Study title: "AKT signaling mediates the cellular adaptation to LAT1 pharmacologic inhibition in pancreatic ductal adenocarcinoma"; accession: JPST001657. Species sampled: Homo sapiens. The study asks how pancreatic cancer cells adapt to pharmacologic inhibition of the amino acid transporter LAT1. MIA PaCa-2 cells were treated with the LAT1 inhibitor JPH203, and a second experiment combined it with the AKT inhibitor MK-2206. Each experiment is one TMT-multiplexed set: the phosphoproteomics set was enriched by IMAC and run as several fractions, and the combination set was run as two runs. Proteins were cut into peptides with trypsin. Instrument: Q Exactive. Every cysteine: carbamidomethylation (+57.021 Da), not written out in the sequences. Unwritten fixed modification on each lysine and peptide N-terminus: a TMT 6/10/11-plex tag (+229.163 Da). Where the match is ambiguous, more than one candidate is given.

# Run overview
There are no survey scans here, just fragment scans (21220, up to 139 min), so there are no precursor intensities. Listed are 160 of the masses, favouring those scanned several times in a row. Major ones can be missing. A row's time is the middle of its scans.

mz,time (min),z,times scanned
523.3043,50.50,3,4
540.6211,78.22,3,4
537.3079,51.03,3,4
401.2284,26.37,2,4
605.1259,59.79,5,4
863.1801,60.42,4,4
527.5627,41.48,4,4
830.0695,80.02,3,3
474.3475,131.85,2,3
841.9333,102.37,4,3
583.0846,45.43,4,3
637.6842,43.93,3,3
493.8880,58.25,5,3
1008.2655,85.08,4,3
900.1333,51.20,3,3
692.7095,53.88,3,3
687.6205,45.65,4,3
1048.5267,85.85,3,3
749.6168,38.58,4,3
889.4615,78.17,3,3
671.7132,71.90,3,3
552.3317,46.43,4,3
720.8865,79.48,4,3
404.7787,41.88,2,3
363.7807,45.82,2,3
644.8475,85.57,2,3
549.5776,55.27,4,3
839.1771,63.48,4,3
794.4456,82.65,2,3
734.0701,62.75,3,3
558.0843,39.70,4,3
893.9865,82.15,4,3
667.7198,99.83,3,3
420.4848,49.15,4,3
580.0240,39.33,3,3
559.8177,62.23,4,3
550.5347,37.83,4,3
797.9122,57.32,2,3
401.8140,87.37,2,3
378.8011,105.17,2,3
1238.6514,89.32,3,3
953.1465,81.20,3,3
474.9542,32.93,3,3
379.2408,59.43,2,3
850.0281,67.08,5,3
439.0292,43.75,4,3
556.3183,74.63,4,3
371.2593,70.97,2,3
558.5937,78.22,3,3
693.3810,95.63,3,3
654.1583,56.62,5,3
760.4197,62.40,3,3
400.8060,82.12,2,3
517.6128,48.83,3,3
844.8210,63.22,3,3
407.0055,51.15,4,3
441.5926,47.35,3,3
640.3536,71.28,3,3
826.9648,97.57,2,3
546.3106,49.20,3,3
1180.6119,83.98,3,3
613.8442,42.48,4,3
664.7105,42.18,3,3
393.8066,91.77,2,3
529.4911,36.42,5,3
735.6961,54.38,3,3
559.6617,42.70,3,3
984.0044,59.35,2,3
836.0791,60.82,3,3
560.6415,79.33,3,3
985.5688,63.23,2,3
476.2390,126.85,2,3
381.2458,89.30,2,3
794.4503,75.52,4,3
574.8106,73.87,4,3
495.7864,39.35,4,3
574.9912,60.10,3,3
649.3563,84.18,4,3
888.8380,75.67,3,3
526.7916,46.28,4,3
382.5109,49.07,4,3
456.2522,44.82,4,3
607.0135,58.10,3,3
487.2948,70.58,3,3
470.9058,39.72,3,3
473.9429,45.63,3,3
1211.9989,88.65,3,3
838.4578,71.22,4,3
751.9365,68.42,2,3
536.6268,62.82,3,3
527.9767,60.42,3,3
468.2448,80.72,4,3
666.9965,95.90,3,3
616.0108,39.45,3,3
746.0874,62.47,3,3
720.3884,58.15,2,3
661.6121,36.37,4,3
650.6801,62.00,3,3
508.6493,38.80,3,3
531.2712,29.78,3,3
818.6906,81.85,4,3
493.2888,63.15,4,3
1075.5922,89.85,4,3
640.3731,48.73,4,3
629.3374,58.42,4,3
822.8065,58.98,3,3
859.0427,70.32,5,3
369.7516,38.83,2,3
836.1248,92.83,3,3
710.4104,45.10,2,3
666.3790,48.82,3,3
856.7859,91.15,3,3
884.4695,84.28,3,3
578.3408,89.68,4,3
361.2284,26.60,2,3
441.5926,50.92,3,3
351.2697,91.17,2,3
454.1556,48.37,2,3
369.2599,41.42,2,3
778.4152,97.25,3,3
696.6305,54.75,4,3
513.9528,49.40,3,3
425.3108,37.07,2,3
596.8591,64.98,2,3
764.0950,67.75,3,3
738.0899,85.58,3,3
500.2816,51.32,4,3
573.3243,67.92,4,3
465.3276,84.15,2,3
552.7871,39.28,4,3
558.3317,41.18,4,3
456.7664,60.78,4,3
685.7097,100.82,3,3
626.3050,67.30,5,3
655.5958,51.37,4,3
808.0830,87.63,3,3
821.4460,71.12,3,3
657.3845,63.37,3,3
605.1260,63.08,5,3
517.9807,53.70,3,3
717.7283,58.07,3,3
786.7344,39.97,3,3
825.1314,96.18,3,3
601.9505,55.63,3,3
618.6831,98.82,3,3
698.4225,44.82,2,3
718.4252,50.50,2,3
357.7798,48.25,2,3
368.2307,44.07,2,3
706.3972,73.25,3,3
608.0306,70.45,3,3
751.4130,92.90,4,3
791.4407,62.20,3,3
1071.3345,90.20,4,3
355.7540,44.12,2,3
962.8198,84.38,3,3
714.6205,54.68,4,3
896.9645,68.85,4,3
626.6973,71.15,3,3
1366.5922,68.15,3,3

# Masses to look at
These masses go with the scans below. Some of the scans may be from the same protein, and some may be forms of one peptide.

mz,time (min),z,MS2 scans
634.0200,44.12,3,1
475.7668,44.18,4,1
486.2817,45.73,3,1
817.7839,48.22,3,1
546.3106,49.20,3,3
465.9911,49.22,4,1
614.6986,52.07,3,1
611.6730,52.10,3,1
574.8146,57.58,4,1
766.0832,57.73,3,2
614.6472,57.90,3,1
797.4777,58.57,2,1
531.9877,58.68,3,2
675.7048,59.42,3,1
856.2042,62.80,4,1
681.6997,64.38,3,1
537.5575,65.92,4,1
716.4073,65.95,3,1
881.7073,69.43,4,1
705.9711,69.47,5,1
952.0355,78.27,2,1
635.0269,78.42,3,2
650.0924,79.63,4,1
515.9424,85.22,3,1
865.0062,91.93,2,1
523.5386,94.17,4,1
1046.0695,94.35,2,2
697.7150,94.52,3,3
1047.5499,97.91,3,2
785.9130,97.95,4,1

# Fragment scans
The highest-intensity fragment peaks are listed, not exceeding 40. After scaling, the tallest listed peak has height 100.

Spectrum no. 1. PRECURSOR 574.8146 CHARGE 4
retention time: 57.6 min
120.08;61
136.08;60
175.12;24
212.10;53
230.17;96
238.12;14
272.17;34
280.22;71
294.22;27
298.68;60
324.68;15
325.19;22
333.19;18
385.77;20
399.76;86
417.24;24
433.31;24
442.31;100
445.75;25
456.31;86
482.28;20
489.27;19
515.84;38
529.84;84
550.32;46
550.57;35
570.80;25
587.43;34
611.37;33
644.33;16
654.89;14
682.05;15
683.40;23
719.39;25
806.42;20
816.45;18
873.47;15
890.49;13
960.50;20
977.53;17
Ranked matches:
#1 KPNIFYSGPAS(ph)PARPR | almost certain
Matched peaks: F immonium (120.08), Y immonium (136.08), y1 (175.12), internal-PN (212.10), whole tag (230.17), y2 (272.17), b1++ (294.22), y5++ (298.68), internal-PNI (325.19), y6-H3PO4++ (333.19), b3++ (399.76), y8-H3PO4++ (417.24), y9-H3PO4++ (445.75), b4++ (456.31), y4-NH3 (482.28), y10-H3PO4++ (489.27), b5++ (529.84), precursor-H3PO4++++ (550.32), precursor-H3PO4++++ M+1 (550.57), y11-H3PO4++ (570.80), b1 (587.43), b6++ (611.37), y12-H3PO4++ (644.33), b7++ (654.89), b8++ (683.40), y15-H3PO4++ (806.42), y9-H3PO4 (890.49), y10-H3PO4 (977.53)

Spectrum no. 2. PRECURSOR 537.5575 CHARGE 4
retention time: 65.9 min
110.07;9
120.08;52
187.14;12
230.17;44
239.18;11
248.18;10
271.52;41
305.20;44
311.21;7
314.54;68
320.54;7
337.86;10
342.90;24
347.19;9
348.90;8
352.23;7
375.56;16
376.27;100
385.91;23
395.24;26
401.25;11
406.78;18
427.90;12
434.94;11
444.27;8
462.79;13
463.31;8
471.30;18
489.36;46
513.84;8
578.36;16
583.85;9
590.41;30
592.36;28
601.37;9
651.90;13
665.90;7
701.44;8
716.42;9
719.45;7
Ranked matches:
#1 RKS(ph)ELEFETLK | almost certain
Matched peaks: F immonium (120.08), whole tag (230.17), b4+++ (347.19), y1 (376.27), b3-H3PO4++ (406.78), b6+++ (427.90), b4-H3PO4++ (471.30), y2 (489.36), y3 (590.41), b6-H3PO4++ (592.36), b7-H3PO4++ (665.90), y4-H2O (701.44), y4 (719.45)

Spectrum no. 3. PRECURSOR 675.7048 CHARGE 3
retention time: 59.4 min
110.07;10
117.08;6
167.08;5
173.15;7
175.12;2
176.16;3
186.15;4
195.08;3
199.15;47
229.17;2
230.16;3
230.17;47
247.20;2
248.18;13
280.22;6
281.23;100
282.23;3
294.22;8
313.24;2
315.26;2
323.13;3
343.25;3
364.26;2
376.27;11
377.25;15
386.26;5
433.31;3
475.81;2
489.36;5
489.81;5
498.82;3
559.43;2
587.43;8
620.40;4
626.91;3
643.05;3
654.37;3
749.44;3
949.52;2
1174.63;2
Ranked matches:
#1 KPS(ph)PQAEEMLK | almost certain
Matched peaks: whole tag (230.17), b1++ (294.22), y1 (376.27), b3-H3PO4++ (377.25), y2 (489.36), b5-H3PO4++ (489.81), a1 (559.43), b1 (587.43), y3 (620.40), precursor-H3PO4+++ (643.05), b8-H3PO4++ (654.37), y4 (749.44), y6 (949.52), y8 (1174.63)

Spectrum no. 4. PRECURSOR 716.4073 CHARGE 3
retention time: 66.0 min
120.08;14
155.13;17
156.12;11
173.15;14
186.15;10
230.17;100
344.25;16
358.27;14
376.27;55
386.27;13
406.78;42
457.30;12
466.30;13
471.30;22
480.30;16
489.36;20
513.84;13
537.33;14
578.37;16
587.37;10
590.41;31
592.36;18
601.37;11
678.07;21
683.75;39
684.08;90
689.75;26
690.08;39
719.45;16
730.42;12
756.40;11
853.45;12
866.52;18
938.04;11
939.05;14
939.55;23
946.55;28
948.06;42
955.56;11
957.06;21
The same neutral mass as scan 2, in a different charge state and at about the same time. Shared peaks include scan 2's y1, y2, y3 and y4.
Ranked matches:
#1 RKS(ph)ELEFETLK | almost certain
Matched peaks: F immonium (120.08), whole tag (230.17), y1 (376.27), b1 (386.27), b3-H3PO4++ (406.78), b4-H3PO4++ (471.30), y2 (489.36), y3 (590.41), b6-H3PO4++ (592.36), precursor-H3PO4+++ (683.75), precursor-H3PO4+++ M+1 (684.08), y4 (719.45), b8-H3PO4++ (730.42), y5 (866.52)

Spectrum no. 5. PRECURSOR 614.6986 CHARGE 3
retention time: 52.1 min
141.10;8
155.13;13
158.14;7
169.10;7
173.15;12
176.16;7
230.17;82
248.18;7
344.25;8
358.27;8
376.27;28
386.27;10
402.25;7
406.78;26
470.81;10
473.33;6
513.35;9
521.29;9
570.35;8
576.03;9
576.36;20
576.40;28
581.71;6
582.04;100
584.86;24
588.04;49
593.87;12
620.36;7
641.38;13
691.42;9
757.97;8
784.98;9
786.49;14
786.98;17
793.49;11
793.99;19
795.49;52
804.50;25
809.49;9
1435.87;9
Ranked matches:
#1 RKS(ph)QLDSLK | almost certain
Matched peaks: whole tag (230.17), y1 (376.27), b1 (386.27), b3-H3PO4++ (406.78), b4-H3PO4++ (470.81), precursor-H3PO4+++ (582.04), b6-H3PO4++ (584.86), y4 (691.42), y5-H2O (786.49), y5 (804.50)

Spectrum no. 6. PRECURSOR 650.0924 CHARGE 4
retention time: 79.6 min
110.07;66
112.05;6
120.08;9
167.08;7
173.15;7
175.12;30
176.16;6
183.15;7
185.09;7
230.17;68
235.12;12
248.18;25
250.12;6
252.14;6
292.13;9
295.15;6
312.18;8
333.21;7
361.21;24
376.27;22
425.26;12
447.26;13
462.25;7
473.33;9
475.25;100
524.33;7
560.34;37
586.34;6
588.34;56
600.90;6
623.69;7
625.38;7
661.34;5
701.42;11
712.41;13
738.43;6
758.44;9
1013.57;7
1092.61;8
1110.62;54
Ranked matches:
#1 MNILGSQS(ph)PLHPSTLSTVIHR | more likely than not
#2 MNILGS(ph)QSPLHPSTLSTVIHR | less likely
The doubt is over which residue is modified.
Matched peaks, assuming the first: H immonium (110.07), internal-PS-H2O (167.08), y1 (175.12), internal-PS (185.09), whole tag (230.17), internal-HP (235.12), y2-NH3 (295.15), y2 (312.18), a1 (333.21), b1 (361.21), y3 (425.26), a2 (447.26), b2 (475.25), y4 (524.33), a3 (560.34), b3 (588.34), y5 (625.38), b4 (701.42), y6 (712.41), b5 (758.44), y9 (1013.57), y10-H2O (1092.61), y10 (1110.62)

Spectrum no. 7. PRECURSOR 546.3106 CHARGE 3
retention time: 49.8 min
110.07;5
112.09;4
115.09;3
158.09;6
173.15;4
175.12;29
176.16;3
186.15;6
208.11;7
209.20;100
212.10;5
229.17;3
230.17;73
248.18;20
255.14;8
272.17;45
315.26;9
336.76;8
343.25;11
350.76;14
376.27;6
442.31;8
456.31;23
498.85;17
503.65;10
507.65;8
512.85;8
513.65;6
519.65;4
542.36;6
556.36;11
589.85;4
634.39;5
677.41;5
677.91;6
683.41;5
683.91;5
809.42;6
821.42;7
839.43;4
Ranked matches:
#1 IKPNLSSS(ph)PR | highly likely
#2 IKPNLSS(ph)SPR | less likely
The doubt is over which residue is modified.
Matched peaks, assuming the first: R-NH3 immonium (112.09), y1-NH3 (158.09), y1 (175.12), whole tag (230.17), y2-NH3 (255.14), y2 (272.17), a1 (315.26), b1 (343.25), b2++ (350.76), b4++ (456.31), b5++ (512.85), precursor-H3PO4+++ (513.65), b6++ (556.36), b8-H3PO4++ (634.39), y8-H3PO4 (839.43)

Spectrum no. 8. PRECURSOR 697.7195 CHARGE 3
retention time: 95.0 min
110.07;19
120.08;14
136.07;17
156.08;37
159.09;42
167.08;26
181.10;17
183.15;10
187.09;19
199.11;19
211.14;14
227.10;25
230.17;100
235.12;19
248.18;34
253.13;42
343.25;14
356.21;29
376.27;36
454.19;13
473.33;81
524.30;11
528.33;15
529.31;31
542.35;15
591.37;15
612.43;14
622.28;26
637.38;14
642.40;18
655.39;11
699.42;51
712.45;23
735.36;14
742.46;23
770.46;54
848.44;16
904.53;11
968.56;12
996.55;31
Ranked matches:
#1 IGELGAPEVWGLS(ph)PK | highly likely
Matched peaks: W immonium (159.09), whole tag (230.17), b1 (343.25), y1 (376.27), y2 (473.33), b3 (529.31), y3-H3PO4 (542.35), b4 (642.40), b5 (699.42), y5-H3PO4 (712.45), a6 (742.46), b6 (770.46), a8 (968.56), b8 (996.55)

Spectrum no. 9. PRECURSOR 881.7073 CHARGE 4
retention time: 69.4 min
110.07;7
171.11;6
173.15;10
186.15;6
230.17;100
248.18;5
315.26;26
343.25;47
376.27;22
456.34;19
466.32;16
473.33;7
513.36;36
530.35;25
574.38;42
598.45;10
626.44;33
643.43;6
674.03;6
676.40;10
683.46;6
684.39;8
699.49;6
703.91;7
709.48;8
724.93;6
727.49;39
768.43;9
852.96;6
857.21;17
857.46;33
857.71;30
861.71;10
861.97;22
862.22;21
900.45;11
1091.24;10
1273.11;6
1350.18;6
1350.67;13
Ranked matches:
#1 LLGLTPPEGGAGDRS(ph)EEEASSTEKPTK | more likely than not
Matched peaks: internal-LG (171.11), whole tag (230.17), a1 (315.26), b1 (343.25), y1 (376.27), b2 (456.34), y4++ (466.32), b3 (513.36), y3 (574.38), a4 (598.45), b4 (626.44), a5 (699.49), y9++ (703.91), b5-H2O (709.48), b5 (727.49), y10++ (768.43), precursor-H3PO4++++ (857.21), precursor-H3PO4++++ M+1 (857.46), precursor-H3PO4++++ M+2 (857.71), y22-H3PO4++ (1350.18), y22-H3PO4++ M+1 (1350.67)

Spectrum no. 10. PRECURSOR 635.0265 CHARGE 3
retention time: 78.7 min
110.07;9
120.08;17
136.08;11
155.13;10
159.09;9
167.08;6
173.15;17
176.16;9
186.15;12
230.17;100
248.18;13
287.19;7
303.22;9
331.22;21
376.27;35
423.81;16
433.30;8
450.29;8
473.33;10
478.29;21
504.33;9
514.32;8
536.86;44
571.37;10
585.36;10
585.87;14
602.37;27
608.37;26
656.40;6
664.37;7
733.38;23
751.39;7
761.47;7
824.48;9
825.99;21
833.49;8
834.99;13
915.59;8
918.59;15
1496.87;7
Ranked matches:
#1 TFWS(ph)PELKK | almost certain
Matched peaks: F immonium (120.08), W immonium (159.09), whole tag (230.17), a1 (303.22), b1 (331.22), y1 (376.27), y3++ (423.81), a2 (450.29), b2 (478.29), y5++ (536.86), y6-H3PO4++ (571.37), precursor-H3PO4+++ (602.37), b3 (664.37), b4-H3PO4 (733.38)

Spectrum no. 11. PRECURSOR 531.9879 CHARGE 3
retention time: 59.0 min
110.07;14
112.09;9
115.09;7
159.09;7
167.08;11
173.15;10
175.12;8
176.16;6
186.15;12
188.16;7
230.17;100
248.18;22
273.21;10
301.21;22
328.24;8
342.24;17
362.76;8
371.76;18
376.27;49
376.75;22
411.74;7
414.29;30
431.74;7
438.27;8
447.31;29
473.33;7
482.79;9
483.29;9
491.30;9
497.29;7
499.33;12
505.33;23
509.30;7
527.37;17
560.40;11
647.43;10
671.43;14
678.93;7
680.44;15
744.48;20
Ranked matches:
#1 ALIRS(ph)PSLAK | almost certain
Matched peaks: R-NH3 immonium (112.09), whole tag (230.17), a1 (273.21), b1 (301.21), b4++ (342.24), y1 (376.27), b5-H3PO4++ (376.75), b2 (414.29), y2 (447.31), precursor-H3PO4+++ (499.33), b3 (527.37), y3 (560.40), y4 (647.43), y5 (744.48)

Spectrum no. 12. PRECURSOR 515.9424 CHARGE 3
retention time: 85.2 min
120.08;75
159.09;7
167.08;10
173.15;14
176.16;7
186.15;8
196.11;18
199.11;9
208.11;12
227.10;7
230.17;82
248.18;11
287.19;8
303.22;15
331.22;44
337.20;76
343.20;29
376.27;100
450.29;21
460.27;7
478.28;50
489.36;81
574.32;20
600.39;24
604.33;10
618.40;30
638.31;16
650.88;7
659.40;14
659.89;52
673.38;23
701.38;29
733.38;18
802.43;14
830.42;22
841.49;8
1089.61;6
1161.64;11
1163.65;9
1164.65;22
Compared with scan 10, this peptide measures about 357.25 Da lighter. The peaks in common include that scan's b1, b2 and y1.
Ranked matches:
#1 TFWS(ph)PELK | almost certain
Matched peaks: F immonium (120.08), W immonium (159.09), internal-PE-CO (199.11), internal-PE (227.10), whole tag (230.17), a1 (303.22), b1 (331.22), y1 (376.27), a2 (450.29), b2-H2O (460.27), b2 (478.28), y2 (489.36), y3-H2O (600.39), y3 (618.40), b4-H3PO4 (733.38)

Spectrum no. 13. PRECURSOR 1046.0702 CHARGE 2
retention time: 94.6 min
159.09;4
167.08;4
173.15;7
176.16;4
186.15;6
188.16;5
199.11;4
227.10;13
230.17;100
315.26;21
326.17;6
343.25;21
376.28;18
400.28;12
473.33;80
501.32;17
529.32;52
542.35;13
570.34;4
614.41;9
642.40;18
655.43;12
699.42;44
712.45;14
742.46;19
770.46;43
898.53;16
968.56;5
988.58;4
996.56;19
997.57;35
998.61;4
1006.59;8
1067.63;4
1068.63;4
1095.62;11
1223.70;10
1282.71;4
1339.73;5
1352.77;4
The same neutral mass as scan 8, at another charge and at about the same time. Shared peaks include that scan's b1, b3, b4, b5, b6, b8, y1 and y2.
Ranked matches:
#1 IGELGAPEVWGLS(ph)PK | almost certain
Matched peaks: W immonium (159.09), internal-PE-CO (199.11), internal-PE (227.10), whole tag (230.17), a1 (315.26), internal-PEV (326.17), b1 (343.25), y1 (376.28), b2 (400.28), y2 (473.33), a3 (501.32), b3 (529.32), y3-H3PO4 (542.35), a4 (614.41), b4 (642.40), y4-H3PO4 (655.43), b5 (699.42), y5-H3PO4 (712.45), a6 (742.46), b6 (770.46), y6-H3PO4 (898.53), a8 (968.56), b8 (996.56), a9 (1067.63), a9 M+1 (1068.63), b9 (1095.62), y9-H3PO4 (1223.70)

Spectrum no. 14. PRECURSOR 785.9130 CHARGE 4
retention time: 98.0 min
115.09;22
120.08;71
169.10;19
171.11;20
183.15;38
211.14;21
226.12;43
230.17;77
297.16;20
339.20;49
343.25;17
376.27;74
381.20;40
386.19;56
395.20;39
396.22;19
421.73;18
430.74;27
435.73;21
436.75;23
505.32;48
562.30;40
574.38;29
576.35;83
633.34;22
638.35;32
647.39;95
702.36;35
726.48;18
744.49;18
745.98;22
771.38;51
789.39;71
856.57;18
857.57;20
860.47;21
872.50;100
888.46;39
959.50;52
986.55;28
Ranked matches:
#1 SSGTAS(ph)SVAFTPLQGLEIVNPQAAEK | more likely than not
#2 SSGTASS(ph)VAFTPLQGLEIVNPQAAEK | less likely
The doubt is over which residue is modified.
Matched peaks, assuming the first: F immonium (120.08), internal-VA (171.11), internal-PL-CO (183.15), internal-PL (211.14), internal-PQ (226.12), whole tag (230.17), internal-PQA (297.16), internal-PLQ (339.20), y1 (376.27), internal-PLQG (396.22), y6++ (436.75), y2 (505.32), b4 (562.30), y3 (576.35), b5 (633.34), internal-PLQGLE (638.35), y4 (647.39), b6-H3PO4 (702.36), b7-H3PO4 (789.39), y6 (872.50), b8-H3PO4 (888.46), b9-H3PO4 (959.50), y7 (986.55)

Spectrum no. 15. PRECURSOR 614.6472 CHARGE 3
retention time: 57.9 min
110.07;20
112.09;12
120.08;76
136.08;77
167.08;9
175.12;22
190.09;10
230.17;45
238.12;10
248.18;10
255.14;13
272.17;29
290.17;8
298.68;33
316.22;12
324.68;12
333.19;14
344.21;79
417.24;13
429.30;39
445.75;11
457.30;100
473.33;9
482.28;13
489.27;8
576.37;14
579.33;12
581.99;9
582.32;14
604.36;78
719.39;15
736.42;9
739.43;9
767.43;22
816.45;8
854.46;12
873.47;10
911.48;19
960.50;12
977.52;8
Compared with scan 1, this peptide measures about 454.31 Da lighter. Shared peaks include scan 1's y1, y2 and y5++.
Ranked matches:
#1 NIFYSGPAS(ph)PARPR | almost certain
Matched peaks: R-NH3 immonium (112.09), F immonium (120.08), Y immonium (136.08), y1 (175.12), whole tag (230.17), y2-NH3 (255.14), y2 (272.17), y5-NH3++ (290.17), y5++ (298.68), a1 (316.22), y6-H3PO4++ (333.19), b1 (344.21), y8-H3PO4++ (417.24), a2 (429.30), y9-H3PO4++ (445.75), b2 (457.30), y4-NH3 (482.28), y10-H3PO4++ (489.27), a3 (576.37), y5-NH3 (579.33), precursor-H3PO4+++ (581.99), precursor-H3PO4+++ M+1 (582.32), b3 (604.36), y7-H3PO4 (736.42), a4 (739.43), b4 (767.43), b5 (854.46), b6 (911.48), y10-H3PO4 (977.52)

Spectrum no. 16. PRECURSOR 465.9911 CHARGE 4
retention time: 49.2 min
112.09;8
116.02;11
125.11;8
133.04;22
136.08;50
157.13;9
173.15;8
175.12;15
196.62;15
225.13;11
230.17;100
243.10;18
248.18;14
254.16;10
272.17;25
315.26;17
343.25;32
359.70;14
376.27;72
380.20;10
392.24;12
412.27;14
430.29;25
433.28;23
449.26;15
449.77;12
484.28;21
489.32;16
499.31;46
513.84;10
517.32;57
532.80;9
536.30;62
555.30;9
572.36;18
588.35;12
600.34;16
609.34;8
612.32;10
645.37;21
Ranked matches:
#1 LSSAGPRS(ph)PYCK | almost certain
Matched peaks: R-NH3 immonium (112.09), C(cam) immonium (133.04), Y immonium (136.08), whole tag (230.17), internal-PR (254.16), a1 (315.26), b1 (343.25), y1 (376.27), b2-H2O (412.27), b2 (430.29), b7++ (449.77), b8-H3PO4++ (484.28), a3 (489.32), b3-H2O (499.31), b3 (517.32), b9-H3PO4++ (532.80), y2 (536.30), b4 (588.35), b5 (645.37)

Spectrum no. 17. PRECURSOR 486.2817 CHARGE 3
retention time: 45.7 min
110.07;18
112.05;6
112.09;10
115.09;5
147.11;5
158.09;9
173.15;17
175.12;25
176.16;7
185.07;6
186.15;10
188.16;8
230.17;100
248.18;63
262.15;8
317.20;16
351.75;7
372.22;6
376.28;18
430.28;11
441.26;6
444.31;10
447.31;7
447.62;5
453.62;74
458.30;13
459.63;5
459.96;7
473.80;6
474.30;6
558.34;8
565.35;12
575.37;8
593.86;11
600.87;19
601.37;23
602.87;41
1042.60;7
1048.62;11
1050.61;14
Ranked matches:
#1 SLQKLS(ph)SR | more likely than not
#2 SLQKLSS(ph)R | less likely
The doubt is over which residue is modified.
Matched peaks, assuming the first: R-NH3 immonium (112.09), y1-NH3 (158.09), y1 (175.12), whole tag (230.17), y2 (262.15), b1 (317.20), b2 (430.28), precursor-H3PO4+++ (453.62), b4++ (458.30), b3 (558.34)

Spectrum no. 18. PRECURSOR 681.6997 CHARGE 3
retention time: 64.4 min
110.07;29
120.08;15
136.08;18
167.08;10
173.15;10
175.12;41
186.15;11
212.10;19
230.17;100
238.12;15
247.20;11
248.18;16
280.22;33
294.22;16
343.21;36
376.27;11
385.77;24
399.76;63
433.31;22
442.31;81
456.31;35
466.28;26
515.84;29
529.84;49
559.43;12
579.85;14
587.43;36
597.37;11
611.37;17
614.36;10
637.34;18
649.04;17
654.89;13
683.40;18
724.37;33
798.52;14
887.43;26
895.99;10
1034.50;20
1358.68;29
Compared with scan 1, the neutral mass is about 253.15 Da lighter. The peaks in common include scan 1's b1++, b3++, b4++, b5++, b6++, b7++, b8++ and y1.
Ranked matches:
#1 KPNIFYSGPAS(ph)PAR | almost certain
Matched peaks: F immonium (120.08), Y immonium (136.08), y1 (175.12), internal-PN (212.10), whole tag (230.17), b1++ (294.22), y3 (343.21), b3++ (399.76), b4++ (456.31), b5++ (529.84), a1 (559.43), b1 (587.43), b6++ (611.37), y7-H3PO4 (637.34), precursor-H3PO4+++ (649.04), b7++ (654.89), b8++ (683.40), y8-H3PO4 (724.37), b3 (798.52), y9-H3PO4 (887.43), y10-H3PO4 (1034.50), y13-H3PO4 (1358.68)

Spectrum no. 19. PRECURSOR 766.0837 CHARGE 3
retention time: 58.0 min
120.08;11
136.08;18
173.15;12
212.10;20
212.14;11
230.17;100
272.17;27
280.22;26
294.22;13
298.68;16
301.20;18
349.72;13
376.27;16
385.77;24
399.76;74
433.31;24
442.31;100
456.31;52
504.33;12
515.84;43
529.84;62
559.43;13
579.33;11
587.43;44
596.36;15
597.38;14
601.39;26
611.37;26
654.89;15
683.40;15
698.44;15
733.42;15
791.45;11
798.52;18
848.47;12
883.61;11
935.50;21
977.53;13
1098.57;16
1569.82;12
The same neutral mass as scan 1, in a different charge state and at about the same time. The peaks in common include that scan's b3++, b4++, b5++, b6++, b7++, b8++, y2 and y5++.
Ranked matches:
#1 KPNIFYSGPAS(ph)PARPR | almost certain
Matched peaks: F immonium (120.08), Y immonium (136.08), internal-PN (212.10), whole tag (230.17), y2 (272.17), b1++ (294.22), y5++ (298.68), b3++ (399.76), b4++ (456.31), b5++ (529.84), a1 (559.43), y5-NH3 (579.33), b1 (587.43), y5 (596.36), b6++ (611.37), b7++ (654.89), b8++ (683.40), precursor-H3PO4+++ (733.42), b3 (798.52), y10-H3PO4 (977.53)

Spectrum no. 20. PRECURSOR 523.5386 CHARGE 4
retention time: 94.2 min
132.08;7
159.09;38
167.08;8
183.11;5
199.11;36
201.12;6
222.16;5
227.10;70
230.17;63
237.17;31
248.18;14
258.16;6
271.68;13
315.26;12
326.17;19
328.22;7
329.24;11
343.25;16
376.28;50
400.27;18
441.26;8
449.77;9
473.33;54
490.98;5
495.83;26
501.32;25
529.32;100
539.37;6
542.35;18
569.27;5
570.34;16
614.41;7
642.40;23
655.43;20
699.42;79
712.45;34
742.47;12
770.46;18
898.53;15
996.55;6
The same neutral mass as scan 13, in a different charge state and at about the same time. Shared peaks include that scan's b2, b3, b4, b5, b6, b8, y1 and y2.
Ranked matches:
#1 IGELGAPEVWGLS(ph)PK | almost certain
Matched peaks: W immonium (159.09), internal-PE-CO (199.11), internal-PE (227.10), whole tag (230.17), y2++ (237.17), y3-H3PO4++ (271.68), a1 (315.26), internal-PEV (326.17), y4-H3PO4++ (328.22), b1 (343.25), y1 (376.28), b2 (400.27), y6-H3PO4++ (449.77), y2 (473.33), a3 (501.32), b3 (529.32), y3-H3PO4 (542.35), internal-PEVWG (569.27), a4 (614.41), b4 (642.40), y4-H3PO4 (655.43), b5 (699.42), y5-H3PO4 (712.45), a6 (742.47), b6 (770.46), y6-H3PO4 (898.53), b8 (996.55)

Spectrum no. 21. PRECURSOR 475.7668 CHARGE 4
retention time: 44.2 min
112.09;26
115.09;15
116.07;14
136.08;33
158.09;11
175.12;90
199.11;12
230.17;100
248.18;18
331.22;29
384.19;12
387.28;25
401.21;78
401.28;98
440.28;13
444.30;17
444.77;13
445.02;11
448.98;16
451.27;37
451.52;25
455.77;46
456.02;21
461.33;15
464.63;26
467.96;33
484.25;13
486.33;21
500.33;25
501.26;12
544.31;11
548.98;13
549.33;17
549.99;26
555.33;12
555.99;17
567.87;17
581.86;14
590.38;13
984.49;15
Ranked matches:
#1 TLKPTYRT(ph)PER | almost certain
Matched peaks: R-NH3 immonium (112.09), Y immonium (136.08), y1-NH3 (158.09), y1 (175.12), internal-PT (199.11), whole tag (230.17), b1 (331.22), y3-NH3 (384.19), y3 (401.21), b3++ (401.28), b7+++ (440.28), b2 (444.30), precursor-H3PO4++++ (451.27), precursor-H3PO4++++ M+1 (451.52), y4-H3PO4 (484.25), b5++ (500.33), y8-H3PO4++ (501.26), b6++ (581.86)

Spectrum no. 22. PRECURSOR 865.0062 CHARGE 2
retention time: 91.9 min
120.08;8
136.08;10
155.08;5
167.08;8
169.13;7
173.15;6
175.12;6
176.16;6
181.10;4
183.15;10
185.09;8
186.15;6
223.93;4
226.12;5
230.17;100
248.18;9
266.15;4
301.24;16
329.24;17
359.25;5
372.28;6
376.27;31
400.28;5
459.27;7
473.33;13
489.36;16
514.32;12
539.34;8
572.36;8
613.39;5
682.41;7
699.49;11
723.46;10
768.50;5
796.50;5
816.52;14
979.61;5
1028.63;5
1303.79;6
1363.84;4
Ranked matches:
#1 VANVS(ph)LLALYK | almost certain
Matched peaks: Y immonium (136.08), whole tag (230.17), a1 (301.24), b1 (329.24), y1-NH3 (359.25), a2 (372.28), y1 (376.27), b2 (400.28), b3 (514.32), y2 (539.34), b4 (613.39), b5-H3PO4 (682.41), y4 (723.46), b8-H3PO4 (979.61)

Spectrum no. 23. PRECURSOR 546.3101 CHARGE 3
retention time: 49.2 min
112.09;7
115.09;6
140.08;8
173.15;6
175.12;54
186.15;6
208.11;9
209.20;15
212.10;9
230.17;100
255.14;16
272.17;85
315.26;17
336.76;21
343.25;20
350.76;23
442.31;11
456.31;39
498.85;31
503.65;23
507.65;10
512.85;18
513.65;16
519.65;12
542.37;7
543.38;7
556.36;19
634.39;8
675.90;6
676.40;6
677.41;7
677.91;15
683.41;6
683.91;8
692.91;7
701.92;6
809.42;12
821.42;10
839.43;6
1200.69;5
Same precursor as scan 7. The peaks in common include that scan's b1, b2++, b4++, b5++, b6++, y1 and y2.
Ranked matches:
#1 IKPNLSSS(ph)PR | highly likely
#2 IKPNLSS(ph)SPR | less likely
The doubt is over which residue is modified.
Matched peaks, assuming the first: R-NH3 immonium (112.09), y1 (175.12), internal-PN (212.10), whole tag (230.17), y2-NH3 (255.14), y2 (272.17), a1 (315.26), b1 (343.25), b2++ (350.76), b4++ (456.31), b5++ (512.85), precursor-H3PO4+++ (513.65), b6++ (556.36), b8-H3PO4++ (634.39), y8-H3PO4 (839.43)

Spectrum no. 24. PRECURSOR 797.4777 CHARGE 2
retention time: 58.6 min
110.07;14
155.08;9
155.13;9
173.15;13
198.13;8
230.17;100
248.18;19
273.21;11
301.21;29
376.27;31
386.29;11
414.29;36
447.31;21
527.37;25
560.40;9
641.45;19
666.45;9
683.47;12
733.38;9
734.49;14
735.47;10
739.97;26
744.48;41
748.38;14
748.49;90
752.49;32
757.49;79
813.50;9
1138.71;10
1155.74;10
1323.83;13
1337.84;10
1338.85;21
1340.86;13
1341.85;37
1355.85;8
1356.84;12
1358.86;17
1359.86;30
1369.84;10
The same neutral mass as scan 11, in a different charge state and at about the same time. The peaks in common include that scan's b1, b2, b3, y1, y2, y3 and y5.
Ranked matches:
#1 ALIRS(ph)PSLAK | almost certain
Matched peaks: whole tag (230.17), a1 (273.21), b1 (301.21), y1 (376.27), a2 (386.29), b2 (414.29), y2 (447.31), b3 (527.37), y3 (560.40), b4-NH3 (666.45), b4 (683.47), y5 (744.48), precursor-H3PO4++ (748.49), b5-H3PO4 (752.49), y6-H3PO4 (813.50)

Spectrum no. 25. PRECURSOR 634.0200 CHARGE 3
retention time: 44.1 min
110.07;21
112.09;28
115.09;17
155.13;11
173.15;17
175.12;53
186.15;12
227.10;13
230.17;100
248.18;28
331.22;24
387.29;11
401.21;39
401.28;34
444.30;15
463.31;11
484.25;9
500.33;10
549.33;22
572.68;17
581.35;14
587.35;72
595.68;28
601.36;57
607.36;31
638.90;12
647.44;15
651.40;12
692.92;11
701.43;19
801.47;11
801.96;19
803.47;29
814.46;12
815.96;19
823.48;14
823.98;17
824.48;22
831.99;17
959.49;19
The same neutral mass as scan 21, in a different charge state and at about the same time. Shared peaks include scan 21's b1, b2, b3++, b5++, y1 and y3.
Ranked matches:
#1 TLKPTYRT(ph)PER | almost certain
Matched peaks: R-NH3 immonium (112.09), y1 (175.12), whole tag (230.17), b1 (331.22), y3 (401.21), b3++ (401.28), b2 (444.30), y4-H3PO4 (484.25), b5++ (500.33), precursor-H3PO4+++ (601.36), b7-NH3++ (651.40), b8-H3PO4++ (701.43)

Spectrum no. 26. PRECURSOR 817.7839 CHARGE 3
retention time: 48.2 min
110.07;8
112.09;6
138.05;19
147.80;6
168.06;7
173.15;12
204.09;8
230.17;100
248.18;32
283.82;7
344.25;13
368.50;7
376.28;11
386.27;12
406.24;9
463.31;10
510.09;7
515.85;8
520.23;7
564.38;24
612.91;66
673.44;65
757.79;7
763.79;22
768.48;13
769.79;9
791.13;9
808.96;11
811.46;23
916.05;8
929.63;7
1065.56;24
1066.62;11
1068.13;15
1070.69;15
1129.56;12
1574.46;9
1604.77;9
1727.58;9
Ranked matches: no reliable match

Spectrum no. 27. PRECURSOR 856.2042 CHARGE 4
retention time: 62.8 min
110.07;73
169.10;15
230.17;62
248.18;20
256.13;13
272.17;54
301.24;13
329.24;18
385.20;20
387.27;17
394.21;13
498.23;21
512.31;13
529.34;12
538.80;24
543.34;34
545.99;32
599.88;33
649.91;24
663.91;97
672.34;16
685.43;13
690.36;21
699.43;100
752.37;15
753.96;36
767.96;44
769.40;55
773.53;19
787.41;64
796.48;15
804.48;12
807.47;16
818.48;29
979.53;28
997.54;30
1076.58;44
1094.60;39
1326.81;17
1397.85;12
Ranked matches:
#1 VSKPSQLQAHTPASQQT(ph)PPLPPYASPR | more likely than not
#2 VSKPSQLQAHTPAS(ph)QQTPPLPPYASPR | less likely
#3 VSKPSQLQAHTPASQQTPPLPPYAS(ph)PR | less likely
The doubt is over which residue is modified.
Matched peaks, assuming the first: H immonium (110.07), internal-PA (169.10), whole tag (230.17), internal-PAS (256.13), y2 (272.17), a1 (301.24), b1 (329.24), y7-H2O++ (385.20), b3++ (387.27), y7++ (394.21), b10+++ (512.31), y10-H2O++ (538.80), b6++ (543.34), b11+++ (545.99), b7++ (599.88), b8++ (663.91), y6-H2O (672.34), y6 (690.36), b9++ (699.43), b10++ (767.96), y7-H2O (769.40), b3 (773.53), y7 (787.41), b11++ (818.48), y9-H2O (979.53), y9 (997.54), y10-H2O (1076.58), y10 (1094.60), b8 (1326.81), b9 (1397.85)

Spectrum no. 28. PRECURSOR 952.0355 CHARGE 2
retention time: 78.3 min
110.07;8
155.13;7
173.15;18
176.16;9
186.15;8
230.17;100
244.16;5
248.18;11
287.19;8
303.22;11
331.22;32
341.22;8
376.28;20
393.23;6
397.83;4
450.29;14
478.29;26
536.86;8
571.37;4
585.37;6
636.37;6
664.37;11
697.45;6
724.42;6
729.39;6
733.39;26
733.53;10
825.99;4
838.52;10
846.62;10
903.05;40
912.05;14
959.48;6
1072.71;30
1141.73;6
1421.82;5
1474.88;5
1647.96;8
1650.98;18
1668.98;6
Same neutral mass as scan 10, at another charge and at about the same time. Shared peaks include scan 10's b1, b2, b3, y1 and y5++.
Ranked matches:
#1 TFWS(ph)PELKK | almost certain
Matched peaks: whole tag (230.17), a1 (303.22), b1 (331.22), y1 (376.28), a2 (450.29), b2 (478.29), y5++ (536.86), y6-H3PO4++ (571.37), a3 (636.37), b3 (664.37), internal-PELK (697.45), b4-H3PO4 (733.39), y2 (733.53), y3 (846.62), precursor-H3PO4++ (903.05), b6-H3PO4 (959.48), y5 (1072.71), y6-H3PO4 (1141.73), y8-H3PO4 (1474.88)

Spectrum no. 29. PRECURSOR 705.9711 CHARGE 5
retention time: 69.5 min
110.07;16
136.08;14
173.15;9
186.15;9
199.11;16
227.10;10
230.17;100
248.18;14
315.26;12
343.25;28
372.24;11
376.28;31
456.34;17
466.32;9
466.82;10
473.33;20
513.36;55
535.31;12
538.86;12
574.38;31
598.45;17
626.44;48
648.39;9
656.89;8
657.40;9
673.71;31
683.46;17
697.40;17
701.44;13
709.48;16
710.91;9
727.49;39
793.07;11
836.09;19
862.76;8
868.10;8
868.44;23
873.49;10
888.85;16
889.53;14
Ranked matches:
#1 LLGLTPPEGGAGDRS(ph)EEEASSTEKPTK via the M+2 peak | less likely
#2 LLGLTPPEGGAGDRSEEEAS(ph)STEKPTK via the M+2 peak | less likely
#3 LLGLTPPEGGAGDRSEEEASS(ph)TEKPTK via the M+2 peak | less likely
#4 LLGLTPPEGGAGDRSEEEASST(ph)EKPTK via the M+2 peak | less likely
The doubt is over which residue is modified.
Matched peaks, assuming the first: whole tag (230.17), a1 (315.26), b1 (343.25), y1 (376.28), b2 (456.34), y4++ (466.32), y4++ M+1 (466.82), b3 (513.36), y3 (574.38), a4 (598.45), b4 (626.44), b5-H2O (709.48), b5 (727.49)

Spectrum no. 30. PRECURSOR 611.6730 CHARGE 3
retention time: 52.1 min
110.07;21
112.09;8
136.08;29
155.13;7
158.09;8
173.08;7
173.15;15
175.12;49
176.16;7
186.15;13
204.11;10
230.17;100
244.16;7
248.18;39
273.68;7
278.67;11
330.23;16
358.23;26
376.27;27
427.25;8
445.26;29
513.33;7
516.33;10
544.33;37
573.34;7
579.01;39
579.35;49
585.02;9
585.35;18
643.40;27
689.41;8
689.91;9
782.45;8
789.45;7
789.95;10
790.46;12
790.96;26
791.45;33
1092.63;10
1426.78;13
Ranked matches:
#1 QSVVYGGKS(ph)TIR | about even
#2 QSVVYGGKST(ph)IR | less likely
The doubt is over which residue is modified.
Matched peaks, assuming the first: R-NH3 immonium (112.09), Y immonium (136.08), y1-NH3 (158.09), y1 (175.12), whole tag (230.17), a1 (330.23), b1 (358.23), b2-H2O (427.25), b2 (445.26), a3 (516.33), b3 (544.33), precursor-H3PO4+++ (579.01), precursor-H3PO4+++ M+1 (579.35), b4 (643.40), y11-H3PO4++ (689.41), y11-H3PO4++ M+1 (689.91), y8-H3PO4 (1092.63)

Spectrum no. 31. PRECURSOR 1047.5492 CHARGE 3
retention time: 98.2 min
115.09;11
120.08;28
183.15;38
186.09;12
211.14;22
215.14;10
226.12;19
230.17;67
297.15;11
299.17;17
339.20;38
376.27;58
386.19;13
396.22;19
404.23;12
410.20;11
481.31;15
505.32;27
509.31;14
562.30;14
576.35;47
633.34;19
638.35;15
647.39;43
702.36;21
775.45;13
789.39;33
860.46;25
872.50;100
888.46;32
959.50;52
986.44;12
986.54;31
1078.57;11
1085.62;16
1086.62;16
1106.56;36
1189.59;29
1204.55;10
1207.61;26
Ranked matches:
#1 SSGTAS(ph)SVAFTPLQGLEIVNPQAAEK | more likely than not
#2 SSGTASS(ph)VAFTPLQGLEIVNPQAAEK | less likely
The doubt is over which residue is modified.
Matched peaks, assuming the first: F immonium (120.08), internal-PL-CO (183.15), internal-QG (186.09), internal-PL (211.14), internal-PQ (226.12), whole tag (230.17), internal-PQA (297.15), internal-LQG (299.17), internal-PLQ (339.20), y1 (376.27), internal-PLQG (396.22), b2 (404.23), y2 (505.32), internal-PLQGL (509.31), b4 (562.30), y3 (576.35), b5 (633.34), internal-PLQGLE (638.35), y4 (647.39), b6-H3PO4 (702.36), y5 (775.45), b7-H3PO4 (789.39), y6 (872.50), b8-H3PO4 (888.46), b9-H3PO4 (959.50), b8 (986.44), y7 (986.54), y8 (1085.62), y8 M+1 (1086.62), b10-H3PO4 (1106.56), b10 (1204.55), b11-H3PO4 (1207.61)

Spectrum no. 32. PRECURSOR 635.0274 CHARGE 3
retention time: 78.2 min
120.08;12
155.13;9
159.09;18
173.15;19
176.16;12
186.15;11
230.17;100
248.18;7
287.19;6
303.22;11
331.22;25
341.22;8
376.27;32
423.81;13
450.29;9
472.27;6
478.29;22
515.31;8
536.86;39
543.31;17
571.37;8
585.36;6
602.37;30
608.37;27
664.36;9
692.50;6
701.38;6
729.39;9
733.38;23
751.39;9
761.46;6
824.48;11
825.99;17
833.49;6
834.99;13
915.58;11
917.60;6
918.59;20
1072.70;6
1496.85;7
Same precursor as scan 10. Recurring here: scan 10's b1, b2, b3, y1, y3++ and y5++.
Ranked matches:
#1 TFWS(ph)PELKK | almost certain
Matched peaks: F immonium (120.08), W immonium (159.09), whole tag (230.17), a1 (303.22), b1 (331.22), y1 (376.27), y3++ (423.81), a2 (450.29), b2 (478.29), y5++ (536.86), y6-H3PO4++ (571.37), precursor-H3PO4+++ (602.37), b3 (664.36), b4-H3PO4 (733.38), y5 (1072.70)

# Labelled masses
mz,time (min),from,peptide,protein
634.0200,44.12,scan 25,TLKPTYRT(ph)PER,BMP2K (or a close relative)
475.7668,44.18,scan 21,TLKPTYRT(ph)PER,BMP2K (or a close relative)
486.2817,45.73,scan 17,SLQKLS(ph)SR (site uncertain),BMP2K (or a close relative)
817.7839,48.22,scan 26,no label,-
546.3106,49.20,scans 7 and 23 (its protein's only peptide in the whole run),IKPNLSSS(ph)PR (site uncertain),LCOR (rests on one peptide)
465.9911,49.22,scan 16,LSSAGPRS(ph)PYCK,ATAD2
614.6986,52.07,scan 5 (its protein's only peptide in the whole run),RKS(ph)QLDSLK,LPIN1 (rests on one peptide)
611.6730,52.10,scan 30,QSVVYGGKS(ph)TIR (site uncertain),PRPF31
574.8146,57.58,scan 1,KPNIFYSGPAS(ph)PARPR,ATAD2
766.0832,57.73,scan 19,KPNIFYSGPAS(ph)PARPR,ATAD2
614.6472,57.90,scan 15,NIFYSGPAS(ph)PARPR,ATAD2
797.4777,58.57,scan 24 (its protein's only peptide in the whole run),ALIRS(ph)PSLAK,LDLRAP1 (rests on one peptide)
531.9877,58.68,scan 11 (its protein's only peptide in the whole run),ALIRS(ph)PSLAK,LDLRAP1 (rests on one peptide)
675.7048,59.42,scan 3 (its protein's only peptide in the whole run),KPS(ph)PQAEEMLK,MAD2L1BP (rests on one peptide)
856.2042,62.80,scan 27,VSKPSQLQAHTPASQQT(ph)PPLPPYASPR (site uncertain),SIN3A
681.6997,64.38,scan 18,KPNIFYSGPAS(ph)PAR,ATAD2
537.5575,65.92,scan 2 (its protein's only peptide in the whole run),RKS(ph)ELEFETLK,WDR44 (rests on one peptide)
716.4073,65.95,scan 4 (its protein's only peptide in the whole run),RKS(ph)ELEFETLK,WDR44 (rests on one peptide)
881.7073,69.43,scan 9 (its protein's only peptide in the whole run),LLGLTPPEGGAGDRS(ph)EEEASSTEKPTK (uncertain),"NOL12, if the peptide is right (rests on one peptide)"
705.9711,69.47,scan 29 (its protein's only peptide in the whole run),LLGLTPPEGGAGDRS(ph)EEEASSTEKPTK via the M+2 peak (site uncertain),NOL12 (rests on one peptide)
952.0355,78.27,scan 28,TFWS(ph)PELKK,ERC1 (or a close relative)
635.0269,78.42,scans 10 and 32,TFWS(ph)PELKK,ERC1 (or a close relative)
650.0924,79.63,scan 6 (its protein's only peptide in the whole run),MNILGSQS(ph)PLHPSTLSTVIHR (site uncertain),GRB10 (rests on one peptide)
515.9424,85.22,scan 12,TFWS(ph)PELK,ERC1 (or a close relative)
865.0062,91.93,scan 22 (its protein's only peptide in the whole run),VANVS(ph)LLALYK,RPS23 (rests on one peptide)
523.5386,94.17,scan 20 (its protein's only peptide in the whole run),IGELGAPEVWGLS(ph)PK,NKAP (rests on one peptide)
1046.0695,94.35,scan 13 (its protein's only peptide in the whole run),IGELGAPEVWGLS(ph)PK,NKAP (rests on one peptide)
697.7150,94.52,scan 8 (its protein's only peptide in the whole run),IGELGAPEVWGLS(ph)PK,NKAP (rests on one peptide)
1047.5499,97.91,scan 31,SSGTAS(ph)SVAFTPLQGLEIVNPQAAEK (site uncertain),PRPF31
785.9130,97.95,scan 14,SSGTAS(ph)SVAFTPLQGLEIVNPQAAEK (site uncertain),PRPF31

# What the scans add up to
- Scans 1, 15, 16, 18 and 19: 4 peptides of ATPase family AAA domain-containing protein 2 (ATAD2, Q6PL18). These scans cover residues 317-332 and 335-346 of its 1390 residues.
- Scans 10, 12, 28 and 32: 2 peptides of ELKS/Rab6-interacting/CAST family member 1 (ERC1, Q8IUD2). These scans cover residues 188-196 of its 1116 residues. Each could also come from a close relative.
- Scans 14, 30 and 31: 2 peptides of U4/U6 small nuclear ribonucleoprotein Prp31 (PRPF31, Q8WWY3). These scans cover residues 431-442 and 445-470 of its 499 residues.
- Scans 17, 21 and 25: 2 peptides of BMP-2-inducible protein kinase (BMP2K, Q9NSY1). These scans cover residues 974-981 and 1007-1017 of its 1161 residues. Each could also come from a close relative.